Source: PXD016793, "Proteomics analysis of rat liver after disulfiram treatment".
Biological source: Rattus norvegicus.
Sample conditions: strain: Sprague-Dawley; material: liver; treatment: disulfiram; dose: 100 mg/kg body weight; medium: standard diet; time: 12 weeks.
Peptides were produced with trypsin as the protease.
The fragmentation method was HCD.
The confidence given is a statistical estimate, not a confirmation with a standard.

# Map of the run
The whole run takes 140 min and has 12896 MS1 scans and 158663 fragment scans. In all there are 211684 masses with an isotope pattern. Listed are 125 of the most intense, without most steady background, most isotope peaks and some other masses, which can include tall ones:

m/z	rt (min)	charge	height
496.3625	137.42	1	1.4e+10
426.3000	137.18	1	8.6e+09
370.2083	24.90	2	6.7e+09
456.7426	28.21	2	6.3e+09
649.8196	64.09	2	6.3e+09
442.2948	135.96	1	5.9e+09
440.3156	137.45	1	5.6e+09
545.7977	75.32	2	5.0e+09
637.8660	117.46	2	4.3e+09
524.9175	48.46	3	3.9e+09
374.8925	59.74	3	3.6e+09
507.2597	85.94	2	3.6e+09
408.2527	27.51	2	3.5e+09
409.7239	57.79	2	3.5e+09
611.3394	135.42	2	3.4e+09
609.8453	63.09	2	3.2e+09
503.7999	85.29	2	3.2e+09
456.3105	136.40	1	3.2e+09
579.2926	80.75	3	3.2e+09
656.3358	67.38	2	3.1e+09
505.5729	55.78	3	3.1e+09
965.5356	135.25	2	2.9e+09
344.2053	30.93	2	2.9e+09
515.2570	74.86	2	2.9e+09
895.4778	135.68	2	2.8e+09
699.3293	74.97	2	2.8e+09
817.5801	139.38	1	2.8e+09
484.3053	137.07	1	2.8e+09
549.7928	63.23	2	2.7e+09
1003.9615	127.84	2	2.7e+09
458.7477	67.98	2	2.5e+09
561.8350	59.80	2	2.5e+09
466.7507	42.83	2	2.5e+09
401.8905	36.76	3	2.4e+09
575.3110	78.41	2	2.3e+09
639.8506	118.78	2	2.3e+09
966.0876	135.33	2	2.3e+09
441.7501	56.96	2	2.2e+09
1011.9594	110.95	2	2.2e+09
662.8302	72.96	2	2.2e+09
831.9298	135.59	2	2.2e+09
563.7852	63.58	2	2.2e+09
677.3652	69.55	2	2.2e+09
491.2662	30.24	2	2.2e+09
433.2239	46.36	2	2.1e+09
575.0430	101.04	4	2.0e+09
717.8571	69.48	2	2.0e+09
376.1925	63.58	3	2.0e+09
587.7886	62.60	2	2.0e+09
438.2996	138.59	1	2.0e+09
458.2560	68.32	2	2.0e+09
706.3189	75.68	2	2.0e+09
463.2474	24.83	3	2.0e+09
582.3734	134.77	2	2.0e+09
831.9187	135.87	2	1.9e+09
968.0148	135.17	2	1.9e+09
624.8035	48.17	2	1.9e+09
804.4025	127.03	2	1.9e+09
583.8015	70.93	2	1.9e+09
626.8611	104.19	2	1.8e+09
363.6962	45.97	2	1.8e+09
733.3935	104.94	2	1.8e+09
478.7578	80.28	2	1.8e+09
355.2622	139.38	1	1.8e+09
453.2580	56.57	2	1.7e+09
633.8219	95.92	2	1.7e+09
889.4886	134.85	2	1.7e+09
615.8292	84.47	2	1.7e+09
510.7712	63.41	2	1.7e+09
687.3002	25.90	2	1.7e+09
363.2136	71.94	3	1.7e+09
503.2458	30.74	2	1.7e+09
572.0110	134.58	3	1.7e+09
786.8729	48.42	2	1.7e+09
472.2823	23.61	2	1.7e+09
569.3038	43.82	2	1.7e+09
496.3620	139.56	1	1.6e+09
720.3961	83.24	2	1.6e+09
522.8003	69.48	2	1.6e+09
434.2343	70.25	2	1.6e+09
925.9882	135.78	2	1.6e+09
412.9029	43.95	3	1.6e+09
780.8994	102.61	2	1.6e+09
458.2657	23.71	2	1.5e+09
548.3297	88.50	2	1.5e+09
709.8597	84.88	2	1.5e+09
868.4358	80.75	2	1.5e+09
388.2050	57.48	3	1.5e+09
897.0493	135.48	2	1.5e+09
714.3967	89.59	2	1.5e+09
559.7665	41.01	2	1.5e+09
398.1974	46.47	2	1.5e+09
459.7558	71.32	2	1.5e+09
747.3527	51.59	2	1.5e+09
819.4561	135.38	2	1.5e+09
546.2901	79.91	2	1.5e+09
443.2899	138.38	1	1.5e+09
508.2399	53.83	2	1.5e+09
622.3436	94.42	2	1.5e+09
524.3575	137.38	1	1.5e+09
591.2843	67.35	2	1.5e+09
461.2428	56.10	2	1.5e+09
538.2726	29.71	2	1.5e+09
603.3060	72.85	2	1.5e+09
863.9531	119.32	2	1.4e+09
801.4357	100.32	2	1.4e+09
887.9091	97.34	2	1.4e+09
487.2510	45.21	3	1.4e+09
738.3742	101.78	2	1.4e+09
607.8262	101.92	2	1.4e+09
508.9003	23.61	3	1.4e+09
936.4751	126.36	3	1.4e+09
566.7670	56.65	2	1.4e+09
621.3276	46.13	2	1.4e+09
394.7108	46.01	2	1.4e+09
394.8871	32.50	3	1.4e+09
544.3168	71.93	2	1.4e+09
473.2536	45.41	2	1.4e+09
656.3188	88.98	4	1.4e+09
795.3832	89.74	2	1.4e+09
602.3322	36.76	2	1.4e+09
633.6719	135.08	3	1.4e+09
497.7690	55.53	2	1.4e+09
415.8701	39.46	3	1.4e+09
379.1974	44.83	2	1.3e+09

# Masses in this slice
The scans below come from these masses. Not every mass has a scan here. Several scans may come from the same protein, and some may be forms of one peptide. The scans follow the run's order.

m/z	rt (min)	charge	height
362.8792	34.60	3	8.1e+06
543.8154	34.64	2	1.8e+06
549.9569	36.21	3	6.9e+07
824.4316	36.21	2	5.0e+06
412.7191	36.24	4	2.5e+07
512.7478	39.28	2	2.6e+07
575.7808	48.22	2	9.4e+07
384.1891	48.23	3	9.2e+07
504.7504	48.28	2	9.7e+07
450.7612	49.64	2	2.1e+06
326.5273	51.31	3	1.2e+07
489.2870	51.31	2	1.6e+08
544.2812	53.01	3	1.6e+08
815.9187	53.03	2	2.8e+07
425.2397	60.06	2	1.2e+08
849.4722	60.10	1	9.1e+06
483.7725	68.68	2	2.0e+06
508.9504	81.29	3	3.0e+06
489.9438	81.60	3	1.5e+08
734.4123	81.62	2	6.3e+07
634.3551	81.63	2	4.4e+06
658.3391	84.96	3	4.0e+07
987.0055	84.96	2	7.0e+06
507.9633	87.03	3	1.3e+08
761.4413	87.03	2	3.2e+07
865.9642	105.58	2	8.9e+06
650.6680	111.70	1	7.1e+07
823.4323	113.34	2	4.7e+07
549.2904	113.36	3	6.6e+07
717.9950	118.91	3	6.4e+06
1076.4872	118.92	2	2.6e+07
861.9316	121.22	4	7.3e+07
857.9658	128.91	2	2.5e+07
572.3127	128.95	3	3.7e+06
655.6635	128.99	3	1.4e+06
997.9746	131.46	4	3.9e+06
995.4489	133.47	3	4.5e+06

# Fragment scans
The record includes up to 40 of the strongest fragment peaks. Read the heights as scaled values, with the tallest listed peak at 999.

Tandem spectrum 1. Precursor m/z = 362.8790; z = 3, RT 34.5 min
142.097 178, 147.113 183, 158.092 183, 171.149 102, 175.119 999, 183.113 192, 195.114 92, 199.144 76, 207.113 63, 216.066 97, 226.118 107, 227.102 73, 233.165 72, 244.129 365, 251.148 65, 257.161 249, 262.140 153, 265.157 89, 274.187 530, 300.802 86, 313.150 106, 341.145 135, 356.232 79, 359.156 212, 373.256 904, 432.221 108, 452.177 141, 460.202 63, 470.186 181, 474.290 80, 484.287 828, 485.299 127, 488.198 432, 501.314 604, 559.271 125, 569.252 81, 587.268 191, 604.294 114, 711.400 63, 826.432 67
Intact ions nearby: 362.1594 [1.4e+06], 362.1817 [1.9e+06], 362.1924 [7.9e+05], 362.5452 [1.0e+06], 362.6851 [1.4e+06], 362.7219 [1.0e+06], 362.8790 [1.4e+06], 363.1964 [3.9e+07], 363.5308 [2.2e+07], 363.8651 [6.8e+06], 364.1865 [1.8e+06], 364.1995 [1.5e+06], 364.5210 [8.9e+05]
Interpreted peaks:
175.119  y1 +R
274.187  y2 +V
373.256  y3 +V
501.314  y4 +Q
244.129  b2 +KD
359.156  b3 +D
158.092  y1-NH3
257.161  y2-NH3
356.232  y3-NH3
484.287  y4-NH3
226.118  b2-H2O
227.102  b2-NH3
341.145  b3-H2O
171.149  internal VV-CO
199.144  internal VV
Candidate peptides:
#1 KDDKVQVVR, confident, 99%

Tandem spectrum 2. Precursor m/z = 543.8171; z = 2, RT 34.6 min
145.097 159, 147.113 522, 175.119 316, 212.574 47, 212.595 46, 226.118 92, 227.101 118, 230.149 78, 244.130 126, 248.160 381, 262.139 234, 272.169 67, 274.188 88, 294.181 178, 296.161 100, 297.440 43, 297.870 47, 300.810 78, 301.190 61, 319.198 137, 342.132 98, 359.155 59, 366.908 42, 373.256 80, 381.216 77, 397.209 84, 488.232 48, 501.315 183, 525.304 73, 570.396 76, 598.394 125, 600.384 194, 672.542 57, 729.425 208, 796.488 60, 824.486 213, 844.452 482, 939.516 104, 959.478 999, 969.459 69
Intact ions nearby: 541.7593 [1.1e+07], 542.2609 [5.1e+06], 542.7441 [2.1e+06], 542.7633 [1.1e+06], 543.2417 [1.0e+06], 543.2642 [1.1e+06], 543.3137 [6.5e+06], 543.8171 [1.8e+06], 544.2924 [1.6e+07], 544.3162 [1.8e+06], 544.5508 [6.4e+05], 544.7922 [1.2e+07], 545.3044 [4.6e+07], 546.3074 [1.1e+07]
The same neutral mass as scan 1, at another charge and at about the same time. Recurring here: that scan's b2, b3, y1, y2, y3 and y4.
Interpreted peaks:
175.119  y1 +R
274.188  y2 +V
373.256  y3 +V
501.315  y4 +Q
600.384  y5 +V
244.130  b2 +KD
359.155  b3 +D
226.118  b2-H2O
227.101  b2-NH3
342.132  b3-NH3
Candidate peptides:
#1 KDDKVQVVR, confident, 99%

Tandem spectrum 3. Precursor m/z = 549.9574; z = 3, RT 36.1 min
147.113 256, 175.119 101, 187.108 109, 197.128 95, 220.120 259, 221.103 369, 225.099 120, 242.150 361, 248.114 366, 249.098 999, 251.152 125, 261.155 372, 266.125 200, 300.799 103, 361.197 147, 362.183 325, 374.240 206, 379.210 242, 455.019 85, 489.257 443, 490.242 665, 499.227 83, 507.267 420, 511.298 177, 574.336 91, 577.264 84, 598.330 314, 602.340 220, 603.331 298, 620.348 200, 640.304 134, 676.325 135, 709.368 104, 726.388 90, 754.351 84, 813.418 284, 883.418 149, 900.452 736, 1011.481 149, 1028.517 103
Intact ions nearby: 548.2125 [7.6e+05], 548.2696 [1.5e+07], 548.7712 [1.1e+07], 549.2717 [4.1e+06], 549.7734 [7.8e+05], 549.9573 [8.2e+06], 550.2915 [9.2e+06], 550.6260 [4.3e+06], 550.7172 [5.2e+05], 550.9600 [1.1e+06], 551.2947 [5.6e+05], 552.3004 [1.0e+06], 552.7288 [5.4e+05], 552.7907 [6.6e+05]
Interpreted peaks:
147.113  y1 +K
261.155  y2 +N
374.240  y3 +L
511.298  y4 +H
598.330  y5 +S
726.388  y6 +Q
813.418  y7 +S
900.452  y8 +S
1028.517  y9 +Q
266.125  b2 +QH
379.210  b3 +L
507.267  b4 +Q
620.348  b5 +I
709.368  y6-NH3
883.418  y8-NH3
1011.481  y9-NH3
248.114  b2-H2O
249.098  b2-NH3
361.197  b3-H2O
362.183  b3-NH3
489.257  b4-H2O
490.242  b4-NH3
602.340  b5-H2O
603.331  b5-NH3
225.099  internal SH
242.150  internal LQ
251.152  internal HL
Candidate peptides:
#1 QHLQIQSSQSHLNK, confident, 99%

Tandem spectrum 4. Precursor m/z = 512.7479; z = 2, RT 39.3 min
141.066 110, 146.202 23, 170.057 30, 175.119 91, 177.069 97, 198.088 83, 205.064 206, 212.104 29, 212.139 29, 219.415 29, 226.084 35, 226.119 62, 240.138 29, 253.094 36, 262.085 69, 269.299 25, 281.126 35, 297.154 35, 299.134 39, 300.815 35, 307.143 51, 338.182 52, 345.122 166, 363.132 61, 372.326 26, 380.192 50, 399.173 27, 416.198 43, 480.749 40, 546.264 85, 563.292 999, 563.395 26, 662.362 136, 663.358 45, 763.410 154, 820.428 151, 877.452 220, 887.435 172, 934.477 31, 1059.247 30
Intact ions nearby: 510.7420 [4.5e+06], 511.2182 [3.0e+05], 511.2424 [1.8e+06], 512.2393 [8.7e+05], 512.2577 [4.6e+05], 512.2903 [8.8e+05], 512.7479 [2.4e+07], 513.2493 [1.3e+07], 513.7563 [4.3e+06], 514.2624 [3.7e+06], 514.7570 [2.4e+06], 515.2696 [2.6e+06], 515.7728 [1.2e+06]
Interpreted peaks:
175.119  y1 +R
338.182  y2 +Y
563.292  y4 +PQ
662.362  y5 +V
763.410  y6 +T
820.428  y7 +G
877.452  y8 +G
205.064  b2 +M(ox)G
262.085  b3 +G
363.132  b4 +T
546.264  y4-NH3
141.066  b2-CH4SO
198.088  b3-CH4SO
299.134  b4-CH4SO
345.122  b4-H2O
177.069  a2
480.749  prec-CH4SO(2+)
226.119  internal PQ
Candidate peptides:
#1 M(ox)GGTVPQYR, confident, 99%

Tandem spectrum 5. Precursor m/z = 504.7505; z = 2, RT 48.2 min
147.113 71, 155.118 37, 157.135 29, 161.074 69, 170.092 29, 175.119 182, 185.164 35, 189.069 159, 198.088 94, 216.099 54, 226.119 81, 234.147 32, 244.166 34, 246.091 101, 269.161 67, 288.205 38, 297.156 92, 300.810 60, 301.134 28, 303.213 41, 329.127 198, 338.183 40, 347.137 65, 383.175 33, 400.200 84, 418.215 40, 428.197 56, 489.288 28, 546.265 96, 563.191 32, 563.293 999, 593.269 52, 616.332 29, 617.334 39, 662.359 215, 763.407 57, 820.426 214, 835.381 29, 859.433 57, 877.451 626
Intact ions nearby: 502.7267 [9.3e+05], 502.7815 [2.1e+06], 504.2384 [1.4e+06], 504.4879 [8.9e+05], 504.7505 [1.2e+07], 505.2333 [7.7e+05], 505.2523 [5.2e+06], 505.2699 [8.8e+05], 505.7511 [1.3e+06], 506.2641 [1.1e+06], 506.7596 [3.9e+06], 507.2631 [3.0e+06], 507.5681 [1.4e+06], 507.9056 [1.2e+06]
Compared with scan 4, this peptide measures about 15.99 Da lighter. Shared peaks include scan 4's y1, y2, y4, y5, y6, y7 and y8. Moved by the same mass: scan 4's b2 to 189.069, b3 to 246.091, b4 to 347.137.
Interpreted peaks:
175.119  y1 +R
338.183  y2 +Y
563.293  y4 +PQ
662.359  y5 +V
763.407  y6 +T
820.426  y7 +G
877.451  y8 +G
189.069  b2 +MG
246.091  b3 +G
347.137  b4 +T
546.265  y4-NH3
859.433  y8-H2O
329.127  b4-H2O
428.197  b5-H2O
161.074  a2
198.088  internal GGT-H2O
216.099  internal GGT
226.119  internal PQ
Candidate peptides:
#1 MGGTVPQYR, confident, 99%

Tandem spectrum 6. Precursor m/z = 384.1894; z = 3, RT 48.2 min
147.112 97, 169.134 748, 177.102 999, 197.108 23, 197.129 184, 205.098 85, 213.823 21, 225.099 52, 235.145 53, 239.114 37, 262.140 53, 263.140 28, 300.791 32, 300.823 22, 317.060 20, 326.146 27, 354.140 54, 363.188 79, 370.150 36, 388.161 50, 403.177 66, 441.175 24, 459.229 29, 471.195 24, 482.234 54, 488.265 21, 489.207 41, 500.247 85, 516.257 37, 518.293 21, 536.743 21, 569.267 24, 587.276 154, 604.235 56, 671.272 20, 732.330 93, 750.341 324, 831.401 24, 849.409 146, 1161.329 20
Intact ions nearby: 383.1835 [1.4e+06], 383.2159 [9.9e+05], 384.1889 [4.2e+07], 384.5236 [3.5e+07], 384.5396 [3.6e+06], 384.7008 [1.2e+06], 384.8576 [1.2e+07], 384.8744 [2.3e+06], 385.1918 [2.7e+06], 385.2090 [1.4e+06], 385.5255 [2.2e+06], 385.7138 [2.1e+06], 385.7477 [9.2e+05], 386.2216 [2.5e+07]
Interpreted peaks:
147.112  y1 +K
262.140  y2 +D
363.188  y3 +T
500.247  y4 +H
587.276  y5 +S
750.341  y6 +Y
849.409  y7 +V
205.098  b2 +GF
482.234  y4-H2O
569.267  y5-H2O
732.330  y6-H2O
831.401  y7-H2O
177.102  a2
169.134  internal PV-CO
197.129  internal PV
225.099  internal SH
235.145  internal VY-CO
239.114  internal HT
263.140  internal VY
326.146  internal SHT
354.140  internal HTD
370.150  internal YSH-H2O
388.161  internal YSH
441.175  internal SHTD
489.207  internal YSHT
Candidate peptides:
#1 GFPVYSHTDK, confident, 99%

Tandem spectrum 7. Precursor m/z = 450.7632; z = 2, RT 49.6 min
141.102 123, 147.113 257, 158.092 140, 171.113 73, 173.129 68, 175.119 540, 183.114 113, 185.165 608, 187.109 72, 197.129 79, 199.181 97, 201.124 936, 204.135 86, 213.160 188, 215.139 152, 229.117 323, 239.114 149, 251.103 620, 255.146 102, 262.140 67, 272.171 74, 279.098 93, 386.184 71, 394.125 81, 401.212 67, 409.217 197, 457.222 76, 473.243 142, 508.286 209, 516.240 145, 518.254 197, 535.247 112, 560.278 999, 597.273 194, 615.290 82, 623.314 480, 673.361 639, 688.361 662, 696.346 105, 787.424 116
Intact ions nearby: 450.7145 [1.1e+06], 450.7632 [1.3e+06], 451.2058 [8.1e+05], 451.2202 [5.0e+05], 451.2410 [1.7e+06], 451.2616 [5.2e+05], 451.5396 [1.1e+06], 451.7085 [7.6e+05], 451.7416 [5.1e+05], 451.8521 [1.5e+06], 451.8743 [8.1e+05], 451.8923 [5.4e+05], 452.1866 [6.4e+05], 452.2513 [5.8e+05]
Interpreted peaks:
147.113  y1 +K
262.140  y2 +D
518.254  y5 +GAQ
688.361  y7 +GL
787.424  y8 +V
213.160  b2 +IV
185.165  a2
Candidate peptides:
#1 IVGLGAQDK, confident, 99%

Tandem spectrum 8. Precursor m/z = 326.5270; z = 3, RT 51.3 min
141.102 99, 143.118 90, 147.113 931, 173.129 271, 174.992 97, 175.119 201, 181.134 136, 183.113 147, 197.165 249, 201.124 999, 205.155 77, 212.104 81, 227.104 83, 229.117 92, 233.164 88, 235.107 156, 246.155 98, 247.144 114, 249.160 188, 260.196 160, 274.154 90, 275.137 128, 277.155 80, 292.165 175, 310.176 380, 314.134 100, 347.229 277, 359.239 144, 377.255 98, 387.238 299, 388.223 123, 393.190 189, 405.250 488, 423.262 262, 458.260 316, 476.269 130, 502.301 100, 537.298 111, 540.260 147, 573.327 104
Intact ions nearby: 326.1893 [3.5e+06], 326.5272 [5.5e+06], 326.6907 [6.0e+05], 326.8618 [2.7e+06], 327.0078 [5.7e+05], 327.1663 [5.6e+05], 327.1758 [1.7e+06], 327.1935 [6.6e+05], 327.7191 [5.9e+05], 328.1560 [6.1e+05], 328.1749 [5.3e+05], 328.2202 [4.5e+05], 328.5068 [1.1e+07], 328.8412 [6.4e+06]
Interpreted peaks:
147.113  y1 +K
260.196  y2 +L
347.229  y3 +S
476.269  y4 +E
573.327  y5 +P
292.165  b2 +KY
405.250  b3 +L
502.301  b4 +P
458.260  y4-H2O
274.154  b2-H2O
275.137  b2-NH3
387.238  b3-H2O
388.223  b3-NH3
377.255  a3
173.129  internal SL-CO
183.113  internal SL-H2O
201.124  internal SL
227.104  internal PE
249.160  internal YL-CO
277.155  internal YL
314.134  internal PES
Candidate peptides:
#1 KYLPESLK, confident, 99%

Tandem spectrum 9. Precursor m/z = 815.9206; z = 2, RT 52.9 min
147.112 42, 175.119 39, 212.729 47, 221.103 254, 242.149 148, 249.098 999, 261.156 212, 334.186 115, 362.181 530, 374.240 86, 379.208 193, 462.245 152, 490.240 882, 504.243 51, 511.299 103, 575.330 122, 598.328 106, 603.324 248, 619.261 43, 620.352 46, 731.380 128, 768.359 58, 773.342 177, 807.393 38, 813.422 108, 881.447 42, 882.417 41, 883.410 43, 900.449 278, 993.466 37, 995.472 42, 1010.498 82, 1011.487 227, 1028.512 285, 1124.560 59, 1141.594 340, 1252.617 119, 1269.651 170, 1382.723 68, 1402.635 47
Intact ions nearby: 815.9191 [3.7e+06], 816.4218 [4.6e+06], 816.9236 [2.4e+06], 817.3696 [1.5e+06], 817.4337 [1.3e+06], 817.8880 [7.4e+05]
Compared with scan 3, this peptide measures about 17.02 Da lighter. The peaks in common include scan 3's y1, y2, y3, y4, y5, y7, y8 and y9. Shifted by that mass: scan 3's b2 to 249.098, b3 to 362.181, b4 to 490.240, b5 to 603.324.
Interpreted peaks:
147.112  y1 +K
261.156  y2 +N
374.240  y3 +L
511.299  y4 +H
598.328  y5 +S
813.422  y7 +SQ
900.449  y8 +S
1028.512  y9 +Q
1141.594  y10 +I
1269.651  y11 +Q
1382.723  y12 +L
249.098  b2 +(pyro)-QH
362.181  b3 +L
490.240  b4 +Q
603.324  b5 +I
731.380  b6 +Q
1010.498  y9-H2O
1011.487  y9-NH3
1124.560  y10-NH3
1252.617  y11-NH3
221.103  a2
334.186  a3
462.245  a4
575.330  a5
242.149  internal LQ
379.208  internal HLQ
Candidate peptides:
#1 (pyro)-QHLQIQSSQSHLNK, confident, 99%

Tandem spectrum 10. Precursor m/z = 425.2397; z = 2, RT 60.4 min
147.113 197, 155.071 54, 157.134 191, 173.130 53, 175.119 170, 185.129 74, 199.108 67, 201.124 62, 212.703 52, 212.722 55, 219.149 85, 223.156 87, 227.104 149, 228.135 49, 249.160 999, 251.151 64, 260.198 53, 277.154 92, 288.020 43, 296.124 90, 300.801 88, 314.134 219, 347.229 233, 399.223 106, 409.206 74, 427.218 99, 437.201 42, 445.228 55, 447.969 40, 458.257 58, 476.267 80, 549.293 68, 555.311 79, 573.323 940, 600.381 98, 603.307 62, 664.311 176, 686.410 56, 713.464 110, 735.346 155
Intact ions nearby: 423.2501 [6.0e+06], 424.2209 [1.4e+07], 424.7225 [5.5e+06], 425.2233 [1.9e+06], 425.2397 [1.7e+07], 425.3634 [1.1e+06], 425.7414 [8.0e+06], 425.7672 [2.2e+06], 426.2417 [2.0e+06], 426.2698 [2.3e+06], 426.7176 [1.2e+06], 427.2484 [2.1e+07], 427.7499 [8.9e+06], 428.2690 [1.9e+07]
Compared with scan 8, this peptide measures about 128.09 Da lighter. The peaks in common include scan 8's y1, y2, y3, y4 and y5. Moved by the same mass: that scan's b3 to 277.154 (b2 here).
Interpreted peaks:
147.113  y1 +K
260.198  y2 +L
347.229  y3 +S
476.267  y4 +E
573.323  y5 +P
686.410  y6 +L
277.154  b2 +YL
458.257  y4-H2O
555.311  y5-H2O
249.160  a2
173.130  internal SL-CO
199.108  internal PE-CO
201.124  internal SL
227.104  internal PE
296.124  internal PES-H2O
314.134  internal PES
427.218  internal LPES
Candidate peptides:
#1 YLPESLK, confident, 99%

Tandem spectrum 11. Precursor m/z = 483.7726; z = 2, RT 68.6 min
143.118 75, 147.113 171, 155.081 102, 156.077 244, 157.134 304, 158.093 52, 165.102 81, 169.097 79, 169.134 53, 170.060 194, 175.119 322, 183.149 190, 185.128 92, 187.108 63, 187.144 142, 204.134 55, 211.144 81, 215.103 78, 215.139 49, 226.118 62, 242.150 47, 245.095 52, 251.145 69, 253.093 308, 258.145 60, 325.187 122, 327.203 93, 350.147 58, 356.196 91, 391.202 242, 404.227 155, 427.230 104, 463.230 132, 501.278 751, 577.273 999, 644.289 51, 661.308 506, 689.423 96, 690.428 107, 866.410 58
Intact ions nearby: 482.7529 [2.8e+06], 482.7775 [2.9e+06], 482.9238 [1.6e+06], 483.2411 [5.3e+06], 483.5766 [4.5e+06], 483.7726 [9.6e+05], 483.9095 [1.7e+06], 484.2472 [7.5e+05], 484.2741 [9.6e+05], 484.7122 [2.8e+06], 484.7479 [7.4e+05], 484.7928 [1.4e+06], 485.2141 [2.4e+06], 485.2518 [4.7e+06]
Interpreted peaks:
156.077  y1 +H
356.196  y3 +SI
185.128  b2 +AI
427.230  b4 +QN
157.134  a2
Candidate peptides:
#1 AIQNLASIH, possible, 50%

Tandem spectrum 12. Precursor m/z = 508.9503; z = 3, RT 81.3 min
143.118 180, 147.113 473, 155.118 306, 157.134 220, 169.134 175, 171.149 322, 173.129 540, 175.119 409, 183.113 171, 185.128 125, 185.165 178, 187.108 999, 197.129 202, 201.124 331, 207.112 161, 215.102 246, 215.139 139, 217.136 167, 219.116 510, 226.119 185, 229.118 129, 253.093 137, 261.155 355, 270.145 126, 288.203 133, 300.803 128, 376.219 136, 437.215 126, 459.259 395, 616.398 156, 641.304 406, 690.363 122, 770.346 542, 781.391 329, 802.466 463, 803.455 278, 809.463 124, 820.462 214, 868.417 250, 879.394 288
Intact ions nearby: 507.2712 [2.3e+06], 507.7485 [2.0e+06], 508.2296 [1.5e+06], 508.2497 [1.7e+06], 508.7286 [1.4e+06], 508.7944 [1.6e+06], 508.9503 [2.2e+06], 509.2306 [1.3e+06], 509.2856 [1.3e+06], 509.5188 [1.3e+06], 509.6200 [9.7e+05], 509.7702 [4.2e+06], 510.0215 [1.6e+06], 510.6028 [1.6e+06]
Interpreted peaks:
147.113  y1 +K
261.155  y2 +N
809.463  y7
201.124  b2 +LS
183.113  b2-H2O
270.145  b3-H2O
173.129  a2
Candidate peptides:
#1 LSSLDVTH(cam)AALVNK, unlikely, 35%

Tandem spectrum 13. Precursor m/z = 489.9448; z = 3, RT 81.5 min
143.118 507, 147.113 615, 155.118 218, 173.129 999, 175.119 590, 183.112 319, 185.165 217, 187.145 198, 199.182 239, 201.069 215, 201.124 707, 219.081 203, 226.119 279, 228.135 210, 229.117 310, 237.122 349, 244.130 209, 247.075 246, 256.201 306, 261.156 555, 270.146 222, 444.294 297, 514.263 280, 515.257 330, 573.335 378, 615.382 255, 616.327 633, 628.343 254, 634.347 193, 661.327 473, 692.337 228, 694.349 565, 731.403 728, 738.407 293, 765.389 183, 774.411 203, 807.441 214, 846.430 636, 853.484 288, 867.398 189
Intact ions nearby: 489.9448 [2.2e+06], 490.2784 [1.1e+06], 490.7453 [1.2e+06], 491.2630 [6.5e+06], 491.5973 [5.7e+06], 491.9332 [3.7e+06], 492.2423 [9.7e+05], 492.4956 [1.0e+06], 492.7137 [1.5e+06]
Interpreted peaks:
147.113  y1 +K
261.156  y2 +N
615.382  y6
853.484  y8 +TH
634.347  y12(2+)
201.124  b2 +LS
244.130  y2-NH3
183.112  b2-H2O
270.146  b3-H2O
173.129  a2
Candidate peptides:
#1 LSSLDVTHAALVNK, probable, 90%

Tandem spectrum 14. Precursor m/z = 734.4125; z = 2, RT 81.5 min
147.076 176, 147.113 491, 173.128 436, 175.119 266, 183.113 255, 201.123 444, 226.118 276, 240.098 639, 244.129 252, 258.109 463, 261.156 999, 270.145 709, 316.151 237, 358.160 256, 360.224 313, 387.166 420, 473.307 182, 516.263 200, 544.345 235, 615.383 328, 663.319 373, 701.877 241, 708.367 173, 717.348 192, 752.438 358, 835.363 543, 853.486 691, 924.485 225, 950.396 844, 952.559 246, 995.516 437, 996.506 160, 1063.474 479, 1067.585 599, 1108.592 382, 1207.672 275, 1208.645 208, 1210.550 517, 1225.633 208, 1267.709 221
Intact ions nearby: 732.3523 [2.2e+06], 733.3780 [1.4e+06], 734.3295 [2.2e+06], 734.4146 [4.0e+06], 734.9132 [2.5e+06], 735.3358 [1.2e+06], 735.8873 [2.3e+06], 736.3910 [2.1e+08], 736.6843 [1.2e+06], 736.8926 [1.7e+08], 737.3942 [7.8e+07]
The same neutral mass as scan 13, at another charge and at about the same time. The peaks in common include that scan's b2, y1, y2, y6 and y8.
Interpreted peaks:
147.113  y1 +K
261.156  y2 +N
360.224  y3 +V
473.307  y4 +L
544.345  y5 +A
615.383  y6 +A
752.438  y7 +H
853.486  y8 +T
952.559  y9 +V
1067.585  y10 +D
1267.709  y12 +SL
201.123  b2 +LS
516.263  b5 +SLD
924.485  b9
995.516  b10 +A
1108.592  b11 +L
1207.672  b12 +V
244.129  y2-NH3
183.113  b2-H2O
270.145  b3-H2O
173.128  a2
316.151  internal SLD
Candidate peptides:
#1 LSSLDVTHAALVNK, confident, 99%

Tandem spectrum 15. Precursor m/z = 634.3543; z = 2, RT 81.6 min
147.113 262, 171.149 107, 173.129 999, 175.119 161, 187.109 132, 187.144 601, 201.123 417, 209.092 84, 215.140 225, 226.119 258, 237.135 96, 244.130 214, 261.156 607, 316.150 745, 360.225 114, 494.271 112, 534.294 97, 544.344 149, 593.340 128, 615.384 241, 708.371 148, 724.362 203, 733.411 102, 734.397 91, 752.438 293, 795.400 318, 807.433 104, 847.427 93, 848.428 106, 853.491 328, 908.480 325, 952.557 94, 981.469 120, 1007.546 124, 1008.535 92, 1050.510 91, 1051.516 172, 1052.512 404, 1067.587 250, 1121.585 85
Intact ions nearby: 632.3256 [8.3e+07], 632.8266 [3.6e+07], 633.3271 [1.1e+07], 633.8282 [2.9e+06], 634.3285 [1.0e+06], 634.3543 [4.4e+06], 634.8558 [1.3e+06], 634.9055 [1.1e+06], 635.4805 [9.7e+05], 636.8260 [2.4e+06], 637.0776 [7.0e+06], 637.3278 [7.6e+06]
Relative to scan 14, the neutral mass is about 200.12 Da lighter. The two peak together, so the shorter may have broken off the longer in the ion source. Shared peaks include scan 14's y2, y3, y5, y6, y7, y8, y9 and y10. Moved by the same mass: scan 14's b5 to 316.150 (b3 here), b9 to 724.362 (b7 here), b10 to 795.400 (b8 here), b11 to 908.480 (b9 here), b12 to 1007.546 (b10 here).
Interpreted peaks:
147.113  y1 +K
261.156  y2 +N
360.225  y3 +V
544.344  y5 +AL
615.384  y6 +A
752.438  y7 +H
853.491  y8 +T
952.557  y9 +V
1067.587  y10 +D
534.294  y10(2+)
201.123  b2 +SL
316.150  b3 +D
724.362  b7
795.400  b8 +A
908.480  b9 +L
1007.546  b10 +V
1121.585  b11 +N
244.130  y2-NH3
173.129  a2
Candidate peptides:
#1 SLDVTHAALVNK, confident, 99%

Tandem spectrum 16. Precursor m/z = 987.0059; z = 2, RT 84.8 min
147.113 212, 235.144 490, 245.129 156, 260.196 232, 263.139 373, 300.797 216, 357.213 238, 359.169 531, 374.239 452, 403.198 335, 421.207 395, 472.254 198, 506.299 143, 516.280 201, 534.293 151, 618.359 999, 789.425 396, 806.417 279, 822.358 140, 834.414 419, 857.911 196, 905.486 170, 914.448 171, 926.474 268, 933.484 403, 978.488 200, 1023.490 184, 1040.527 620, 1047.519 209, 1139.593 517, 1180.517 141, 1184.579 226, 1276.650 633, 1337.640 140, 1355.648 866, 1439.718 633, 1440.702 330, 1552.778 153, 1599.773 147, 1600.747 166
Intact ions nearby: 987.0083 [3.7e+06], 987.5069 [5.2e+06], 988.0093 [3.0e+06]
Interpreted peaks:
147.113  y1 +K
260.196  y2 +L
374.239  y3 +N
618.359  y5 +PF
789.425  y7 +GN
926.474  y8 +H
1040.527  y9 +N
1139.593  y10 +V
1276.650  y11 +H
1439.718  y12 +Y
263.139  b2 +VY
421.207  b4 +GT
534.293  b5 +I
834.414  b7 +YH
933.484  b8 +V
1047.519  b9 +N
1184.579  b10 +H
1355.648  b12 +GN
1599.773  b14 +PF
357.213  y3-NH3
1023.490  y9-NH3
245.129  b2-H2O
403.198  b4-H2O
516.280  b5-H2O
1337.640  b12-H2O
235.144  a2
506.299  a5
806.417  a7
905.486  a8
978.488  prec-NH3(2+)
359.169  internal NPF
472.254  internal PFNL
Candidate peptides:
#1 VYGTIYHVNHGNPFNLK, confident, 99%

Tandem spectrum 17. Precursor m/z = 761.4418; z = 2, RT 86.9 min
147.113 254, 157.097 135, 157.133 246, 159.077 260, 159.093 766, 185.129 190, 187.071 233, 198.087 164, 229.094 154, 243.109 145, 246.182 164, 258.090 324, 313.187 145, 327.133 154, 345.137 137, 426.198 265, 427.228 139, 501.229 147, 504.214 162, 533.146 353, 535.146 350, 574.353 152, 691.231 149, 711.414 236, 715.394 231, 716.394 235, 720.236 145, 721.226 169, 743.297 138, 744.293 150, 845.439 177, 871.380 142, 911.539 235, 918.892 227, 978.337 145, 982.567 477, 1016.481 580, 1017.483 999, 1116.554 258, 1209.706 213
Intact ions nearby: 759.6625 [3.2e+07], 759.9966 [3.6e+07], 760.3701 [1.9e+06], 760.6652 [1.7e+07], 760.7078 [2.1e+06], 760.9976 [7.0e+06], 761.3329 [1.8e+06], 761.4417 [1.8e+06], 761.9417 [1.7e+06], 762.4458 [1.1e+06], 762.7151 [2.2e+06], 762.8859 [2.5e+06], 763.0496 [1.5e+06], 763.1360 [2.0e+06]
Interpreted peaks:
147.113  y1 +K
246.182  y2 +V
574.353  y5 +SLQ
711.414  y6 +H
911.539  y8 +SI
982.567  y9 +A
1209.706  y11 +NL
185.129  b2 +AI
313.187  b3 +Q
427.228  b4 +N
157.133  a2
Candidate peptides:
#1 AIQNLASIHSLQVK, confident, 99%

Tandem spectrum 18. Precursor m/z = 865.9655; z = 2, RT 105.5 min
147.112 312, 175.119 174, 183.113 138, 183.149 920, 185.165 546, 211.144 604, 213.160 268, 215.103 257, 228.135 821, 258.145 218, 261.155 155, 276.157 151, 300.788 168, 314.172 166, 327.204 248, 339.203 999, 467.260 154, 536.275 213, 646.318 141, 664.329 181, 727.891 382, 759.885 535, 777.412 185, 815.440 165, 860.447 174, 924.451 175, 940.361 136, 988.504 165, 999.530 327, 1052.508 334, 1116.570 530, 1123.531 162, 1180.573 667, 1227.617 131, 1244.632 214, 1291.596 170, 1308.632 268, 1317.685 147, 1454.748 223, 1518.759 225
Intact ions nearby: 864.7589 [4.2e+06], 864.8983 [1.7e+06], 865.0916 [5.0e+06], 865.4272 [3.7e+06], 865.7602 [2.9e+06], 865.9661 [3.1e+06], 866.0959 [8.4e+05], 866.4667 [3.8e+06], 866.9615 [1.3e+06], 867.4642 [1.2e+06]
Interpreted peaks:
147.112  y1 +K
276.157  y2 +E
536.275  y4 +M(ox)L
664.329  y5 +Q
777.412  y6 +L
924.451  y7 +M(ox)
1052.508  y8 +Q
1123.531  y9 +A
1180.573  y10 +G
1308.632  y11 +Q
1518.759  y13 +PL
759.885  y13(2+)
213.160  b2 +IV
258.145  y2-H2O
646.318  y5-H2O
860.447  y7-CH4SO
1116.570  y10-CH4SO
1244.632  y11-CH4SO
1291.596  y11-NH3
185.165  a2
339.203  internal PLQ
467.260  internal PLQGA
Candidate peptides:
#1 IVPLQGAQM(ox)LQM(ox)LEK, confident, 99%

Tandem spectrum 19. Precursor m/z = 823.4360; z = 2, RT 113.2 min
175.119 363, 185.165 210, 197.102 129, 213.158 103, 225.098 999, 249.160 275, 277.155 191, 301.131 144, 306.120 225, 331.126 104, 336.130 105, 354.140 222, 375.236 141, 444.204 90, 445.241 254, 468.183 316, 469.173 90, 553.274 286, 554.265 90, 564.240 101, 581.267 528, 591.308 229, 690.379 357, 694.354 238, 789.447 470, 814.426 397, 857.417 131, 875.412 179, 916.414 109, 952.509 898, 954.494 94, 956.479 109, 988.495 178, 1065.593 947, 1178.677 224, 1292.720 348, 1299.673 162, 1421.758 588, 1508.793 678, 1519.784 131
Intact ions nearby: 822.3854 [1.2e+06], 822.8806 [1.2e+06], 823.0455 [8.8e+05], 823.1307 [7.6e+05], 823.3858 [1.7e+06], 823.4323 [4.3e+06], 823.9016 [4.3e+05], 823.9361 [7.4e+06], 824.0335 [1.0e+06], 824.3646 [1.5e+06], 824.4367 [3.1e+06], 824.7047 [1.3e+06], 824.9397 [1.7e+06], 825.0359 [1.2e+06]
Interpreted peaks:
175.119  y1 +R
375.236  y3 +TV
591.308  y5 +SE
690.379  y6 +V
789.447  y7 +V
952.509  y8 +Y
1065.593  y9 +L
1178.677  y10 +I
1292.720  y11 +N
1421.758  y12 +E
1508.793  y13 +S
225.098  b2 +HS
354.140  b3 +E
468.183  b4 +N
581.267  b5 +I
694.354  b6 +L
857.417  b7 +Y
956.479  b8 +V
336.130  b3-H2O
564.240  b5-NH3
197.102  a2
553.274  a5
814.426  prec-H2O(2+)
331.126  internal SEN
Candidate peptides:
#1 HSENILYVVSETVR, probable, 90%
Apparently also in the isolation window: YIAPTILTDVDPNSK, charge 2, m/z 823.93; its peaks: b2 277.155, b4 445.241, y8 875.412, y9 988.495, y12 1299.673

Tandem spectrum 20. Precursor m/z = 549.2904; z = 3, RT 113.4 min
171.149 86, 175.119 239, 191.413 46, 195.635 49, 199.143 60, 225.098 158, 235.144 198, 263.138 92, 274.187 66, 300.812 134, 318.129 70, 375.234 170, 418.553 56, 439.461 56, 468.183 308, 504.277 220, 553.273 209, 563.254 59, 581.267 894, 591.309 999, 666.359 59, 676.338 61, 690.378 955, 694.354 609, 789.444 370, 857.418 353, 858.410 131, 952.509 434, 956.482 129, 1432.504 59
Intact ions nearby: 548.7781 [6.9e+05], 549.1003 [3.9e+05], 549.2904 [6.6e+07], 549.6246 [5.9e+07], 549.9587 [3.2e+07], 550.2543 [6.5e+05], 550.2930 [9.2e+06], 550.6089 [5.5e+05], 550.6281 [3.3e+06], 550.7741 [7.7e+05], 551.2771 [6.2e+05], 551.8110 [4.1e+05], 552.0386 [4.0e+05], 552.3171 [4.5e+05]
The same neutral mass as scan 19, in a different charge state and at about the same time. Recurring here: that scan's b7, b8, y1, y3, y5, y6, y7 and y8.
Interpreted peaks:
175.119  y1 +R
274.187  y2 +V
375.234  y3 +T
504.277  y4 +E
591.309  y5 +S
690.378  y6 +V
789.444  y7 +V
952.509  y8 +Y
225.098  b2 +HS
468.183  b4 +EN
581.267  b5 +I
694.354  b6 +L
857.418  b7 +Y
956.482  b8 +V
563.254  b5-H2O
676.338  b6-H2O
553.273  a5
666.359  a6
171.149  internal VV-CO
199.143  internal VV
235.144  internal YV-CO
263.138  internal YV
318.129  internal SET
Candidate peptides:
#1 HSENILYVVSETVR, confident, 99%

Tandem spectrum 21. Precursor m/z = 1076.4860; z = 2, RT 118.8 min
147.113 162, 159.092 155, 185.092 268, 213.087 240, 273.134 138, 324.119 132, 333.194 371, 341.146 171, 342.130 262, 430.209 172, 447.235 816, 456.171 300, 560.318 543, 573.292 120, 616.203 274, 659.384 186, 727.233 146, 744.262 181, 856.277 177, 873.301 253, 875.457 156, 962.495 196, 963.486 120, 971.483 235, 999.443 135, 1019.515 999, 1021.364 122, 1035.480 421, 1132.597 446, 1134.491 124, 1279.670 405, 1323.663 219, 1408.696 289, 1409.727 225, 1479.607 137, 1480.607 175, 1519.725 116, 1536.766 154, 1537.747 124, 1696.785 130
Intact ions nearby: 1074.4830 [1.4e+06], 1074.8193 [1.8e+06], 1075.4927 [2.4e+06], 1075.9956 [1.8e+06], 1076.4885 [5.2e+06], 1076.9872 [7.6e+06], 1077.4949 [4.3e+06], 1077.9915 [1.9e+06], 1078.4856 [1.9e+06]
Interpreted peaks:
147.113  y1 +K
333.194  y2 +W
447.235  y3 +N
560.318  y4 +I
659.384  y5 +V
875.457  y7 +SE
962.495  y8 +S
1019.515  y9 +G
1132.597  y10 +L
1279.670  y11 +F
1408.696  y12 +E
1536.766  y13 +Q
1696.785  y14 +C(cam)
213.087  b2 +DP
342.130  b3 +E
456.171  b4 +N
616.203  b5 +C(cam)
744.262  b6 +Q
873.301  b7 +E
430.209  y3-NH3
1519.725  y13-NH3
324.119  b3-H2O
727.233  b6-NH3
856.277  b7-NH3
185.092  a2
341.146  internal PEN
159.092  Imm-W
Candidate peptides:
#1 DPENC(cam)QEFLGSSEVINWK, confident, 99%

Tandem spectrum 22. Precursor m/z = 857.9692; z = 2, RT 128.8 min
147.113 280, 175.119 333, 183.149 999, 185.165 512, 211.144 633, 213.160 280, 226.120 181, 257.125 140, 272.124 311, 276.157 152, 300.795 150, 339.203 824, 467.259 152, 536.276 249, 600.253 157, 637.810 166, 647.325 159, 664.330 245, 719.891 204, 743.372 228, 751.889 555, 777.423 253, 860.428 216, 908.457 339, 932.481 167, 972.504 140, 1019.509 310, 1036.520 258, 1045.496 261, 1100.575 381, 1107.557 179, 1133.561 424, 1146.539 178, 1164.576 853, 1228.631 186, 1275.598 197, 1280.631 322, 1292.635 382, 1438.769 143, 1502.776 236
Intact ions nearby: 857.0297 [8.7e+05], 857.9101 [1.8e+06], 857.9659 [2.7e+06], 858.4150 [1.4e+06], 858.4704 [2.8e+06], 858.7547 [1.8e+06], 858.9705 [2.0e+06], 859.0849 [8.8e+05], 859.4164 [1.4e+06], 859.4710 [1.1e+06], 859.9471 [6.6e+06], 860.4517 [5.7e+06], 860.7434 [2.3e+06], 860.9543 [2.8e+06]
Against scan 18, the neutral mass is about 15.99 Da lighter. Recurring here: that scan's b2, y1, y2, y4, y5 and y6. Moved by the same mass: that scan's y7 to 908.457, y8 to 1036.520, y9 to 1107.557, y10 to 1164.576, y11 to 1292.635.
Interpreted peaks:
147.113  y1 +K
276.157  y2 +E
536.276  y4 +M(ox)L
664.330  y5 +Q
777.423  y6 +L
908.457  y7 +M
1036.520  y8 +Q
1107.557  y9 +A
1164.576  y10 +G
1292.635  y11 +Q
1502.776  y13 +PL
751.889  y13(2+)
213.160  b2 +IV
1100.575  y10-CH4SO
1228.631  y11-CH4SO
1275.598  y11-NH3
637.810  y11-H2O(2+)
1438.769  y13-CH4SO
719.891  y13-CH4SO(2+)
743.372  y13-NH3(2+)
185.165  a2
183.149  internal PL-CO
211.144  internal PL
257.125  internal QGA
339.203  internal PLQ
467.259  internal PLQGA
Candidate peptides:
#1 IVPLQGAQMLQM(ox)LEK, confident, 99%

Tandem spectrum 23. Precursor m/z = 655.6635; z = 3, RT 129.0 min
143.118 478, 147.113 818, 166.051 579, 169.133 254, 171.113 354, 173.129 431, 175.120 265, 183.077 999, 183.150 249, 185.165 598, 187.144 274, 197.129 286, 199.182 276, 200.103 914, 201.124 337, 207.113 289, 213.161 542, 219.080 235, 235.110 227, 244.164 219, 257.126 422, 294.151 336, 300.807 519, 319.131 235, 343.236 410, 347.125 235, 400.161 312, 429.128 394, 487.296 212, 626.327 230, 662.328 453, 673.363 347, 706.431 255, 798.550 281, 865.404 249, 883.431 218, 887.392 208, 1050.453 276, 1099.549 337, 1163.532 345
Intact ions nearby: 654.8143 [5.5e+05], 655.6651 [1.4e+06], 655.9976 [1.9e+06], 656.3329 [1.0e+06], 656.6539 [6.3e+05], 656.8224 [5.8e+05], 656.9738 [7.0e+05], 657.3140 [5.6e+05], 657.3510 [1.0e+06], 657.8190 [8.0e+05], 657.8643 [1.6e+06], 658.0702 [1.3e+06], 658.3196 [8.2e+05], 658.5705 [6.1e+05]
Interpreted peaks:
147.113  y1 +K
294.151  y2 +M(ox)
887.392  y7
1050.453  y8 +Y
1163.532  y9 +I
883.431  y15(2+)
200.103  b2 +AQ
257.126  b3 +G
343.236  y3-CH4SO
183.077  b2-NH3
Candidate peptides:
#1 AQGLVSFVIYSQDQIM(ox)K with a sodium ion in place of a proton (+21.982 Da) (unlocalised), possible, 40%

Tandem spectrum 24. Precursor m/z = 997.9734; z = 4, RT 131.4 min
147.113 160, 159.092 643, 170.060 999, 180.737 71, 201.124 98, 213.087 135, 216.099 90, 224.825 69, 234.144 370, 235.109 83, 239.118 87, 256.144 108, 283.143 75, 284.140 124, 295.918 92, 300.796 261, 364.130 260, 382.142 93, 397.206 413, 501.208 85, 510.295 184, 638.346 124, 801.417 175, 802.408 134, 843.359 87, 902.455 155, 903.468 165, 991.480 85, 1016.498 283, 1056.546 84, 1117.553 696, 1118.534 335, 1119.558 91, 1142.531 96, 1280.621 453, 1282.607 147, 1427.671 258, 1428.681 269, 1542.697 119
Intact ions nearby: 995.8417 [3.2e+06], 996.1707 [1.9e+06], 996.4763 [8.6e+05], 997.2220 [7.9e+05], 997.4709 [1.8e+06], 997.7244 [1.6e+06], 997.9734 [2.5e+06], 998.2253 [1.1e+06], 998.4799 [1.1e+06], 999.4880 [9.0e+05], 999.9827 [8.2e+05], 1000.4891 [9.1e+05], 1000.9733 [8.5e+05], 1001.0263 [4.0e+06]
Interpreted peaks:
147.113  y1 +K
234.144  y2 +S
397.206  y3 +Y
510.295  y4 +I
638.346  y5 +Q
801.417  y6 +Y
902.455  y7 +T
1016.498  y8 +N
1117.553  y9 +T
1280.621  y10 +Y
1427.671  y11 +F
1542.697  y12 +D
284.140  b2 +WP
843.359  b7-NH3
256.144  a2
201.124  internal TV
213.087  internal PD
216.099  internal NT
159.092  Imm-W
1428.681  y11 isotope
Candidate peptides:
#1 WPDFNTVVVRPQEQEM(ox)KDDLDFYTNTYQIYSK via the M+3 peak, likely, 75%
#2 WPDFNTVVVRP(ox)QEQEMKDDLDFYTNTYQIYSK via the M+3 peak, unlikely, 5%
Localization is not certain.

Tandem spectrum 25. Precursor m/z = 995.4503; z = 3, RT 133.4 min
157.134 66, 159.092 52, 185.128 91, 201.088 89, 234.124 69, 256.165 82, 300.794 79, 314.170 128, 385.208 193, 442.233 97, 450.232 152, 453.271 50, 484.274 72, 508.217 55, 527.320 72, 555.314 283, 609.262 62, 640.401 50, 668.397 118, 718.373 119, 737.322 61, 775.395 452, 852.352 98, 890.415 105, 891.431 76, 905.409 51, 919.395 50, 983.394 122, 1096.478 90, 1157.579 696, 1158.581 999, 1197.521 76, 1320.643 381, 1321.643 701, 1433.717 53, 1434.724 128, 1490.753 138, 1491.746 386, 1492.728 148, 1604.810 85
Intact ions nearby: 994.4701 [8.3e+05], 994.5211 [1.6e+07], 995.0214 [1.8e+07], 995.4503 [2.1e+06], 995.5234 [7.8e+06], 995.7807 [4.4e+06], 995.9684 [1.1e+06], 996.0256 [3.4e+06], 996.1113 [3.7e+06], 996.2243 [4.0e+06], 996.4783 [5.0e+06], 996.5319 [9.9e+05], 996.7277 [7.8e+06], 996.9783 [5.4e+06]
Interpreted peaks:
508.217  y4
609.262  y5 +T
737.322  y6 +Q
852.352  y7 +D
983.394  y8 +M
1096.478  y9 +L
1197.521  y10 +T
905.409  b8
919.395  y8-CH4SO
234.124  a2
159.092  Imm-W
Candidate peptides:
#1 NFPSSC(cam)VLGPEGTPASWTLMDQTGEM(ox)R, probable, 90%
Apparently also in the isolation window: AIAELGIYPAVDPLDSTSR, charge 2, m/z 994.52; its peaks: b2 185.128, b3 256.165, b4 385.208, y4 450.232, b6 555.314, b7 668.397, y7 775.395, y8 890.415, y11 1157.579, y12 1320.643, y13 1433.717, y14 1490.753

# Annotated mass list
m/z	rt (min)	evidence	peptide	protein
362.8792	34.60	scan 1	KDDKVQVVR	a variant or close relative of Rpl26
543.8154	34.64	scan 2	KDDKVQVVR	a variant or close relative of Rpl26
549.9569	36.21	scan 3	QHLQIQSSQSHLNK	Glyat
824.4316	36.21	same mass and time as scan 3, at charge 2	QHLQIQSSQSHLNK	Glyat
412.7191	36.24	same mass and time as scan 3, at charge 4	QHLQIQSSQSHLNK	Glyat
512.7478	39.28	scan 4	M(ox)GGTVPQYR	Glyat
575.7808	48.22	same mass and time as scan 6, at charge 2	GFPVYSHTDK	Glyat
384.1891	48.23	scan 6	GFPVYSHTDK	Glyat
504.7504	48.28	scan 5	MGGTVPQYR	Glyat
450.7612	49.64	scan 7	IVGLGAQDK	Fcn1
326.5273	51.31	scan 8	KYLPESLK	Glyat
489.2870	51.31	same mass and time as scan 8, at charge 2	KYLPESLK	Glyat
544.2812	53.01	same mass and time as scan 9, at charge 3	(pyro)-QHLQIQSSQSHLNK	Glyat
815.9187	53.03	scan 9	(pyro)-QHLQIQSSQSHLNK	Glyat
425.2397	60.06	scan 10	YLPESLK	Glyat
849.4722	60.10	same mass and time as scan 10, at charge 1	YLPESLK	Glyat
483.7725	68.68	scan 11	AIQNLASIH (only a guess)	Glyat, if the peptide is right
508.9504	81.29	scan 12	LSSLDVTH(cam)AALVNK (only a guess)	Glyat, if the peptide is right
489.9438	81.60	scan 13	LSSLDVTHAALVNK	Glyat
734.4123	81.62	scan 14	LSSLDVTHAALVNK	Glyat
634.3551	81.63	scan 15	SLDVTHAALVNK	Glyat
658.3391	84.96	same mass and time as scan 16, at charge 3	VYGTIYHVNHGNPFNLK	Glyat
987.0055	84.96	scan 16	VYGTIYHVNHGNPFNLK	Glyat
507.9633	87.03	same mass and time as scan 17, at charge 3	AIQNLASIHSLQVK	Glyat
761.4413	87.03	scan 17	AIQNLASIHSLQVK	Glyat
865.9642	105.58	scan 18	IVPLQGAQM(ox)LQM(ox)LEK	Glyat
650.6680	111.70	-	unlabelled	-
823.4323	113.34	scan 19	HSENILYVVSETVR	Glyat
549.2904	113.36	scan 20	HSENILYVVSETVR	Glyat
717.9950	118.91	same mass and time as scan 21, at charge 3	DPENC(cam)QEFLGSSEVINWK	Glyat
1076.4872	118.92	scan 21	DPENC(cam)QEFLGSSEVINWK	Glyat
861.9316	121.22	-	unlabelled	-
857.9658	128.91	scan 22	IVPLQGAQMLQM(ox)LEK	Glyat
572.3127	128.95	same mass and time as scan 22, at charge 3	IVPLQGAQMLQM(ox)LEK	Glyat
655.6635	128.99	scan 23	AQGLVSFVIYSQDQIM(ox)K with a sodium ion in place of a proton (+21.982 Da) (unlocalised) (only a guess)	Glyat, if the peptide is right
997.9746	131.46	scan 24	WPDFNTVVVRPQEQEM(ox)KDDLDFYTNTYQIYSK via the M+3 peak (site uncertain)	Glyat
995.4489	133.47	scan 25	NFPSSC(cam)VLGPEGTPASWTLMDQTGEM(ox)R	Glyat

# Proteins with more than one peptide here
- Scans 3, 4, 5, 6, 8, 9, 10, 13, 14, 15, 16, 17, 18, 19, 20, 21, 22, 24 and 25: 14 peptides of Glycine N-acyltransferase (Glyat, Q5PQT3). These scans cover residues 2-16, 20-44, 50-141, 170-183, 203-238 and 258-267 of its 296 residues. Scans 11, 12 and 23 may belong here too.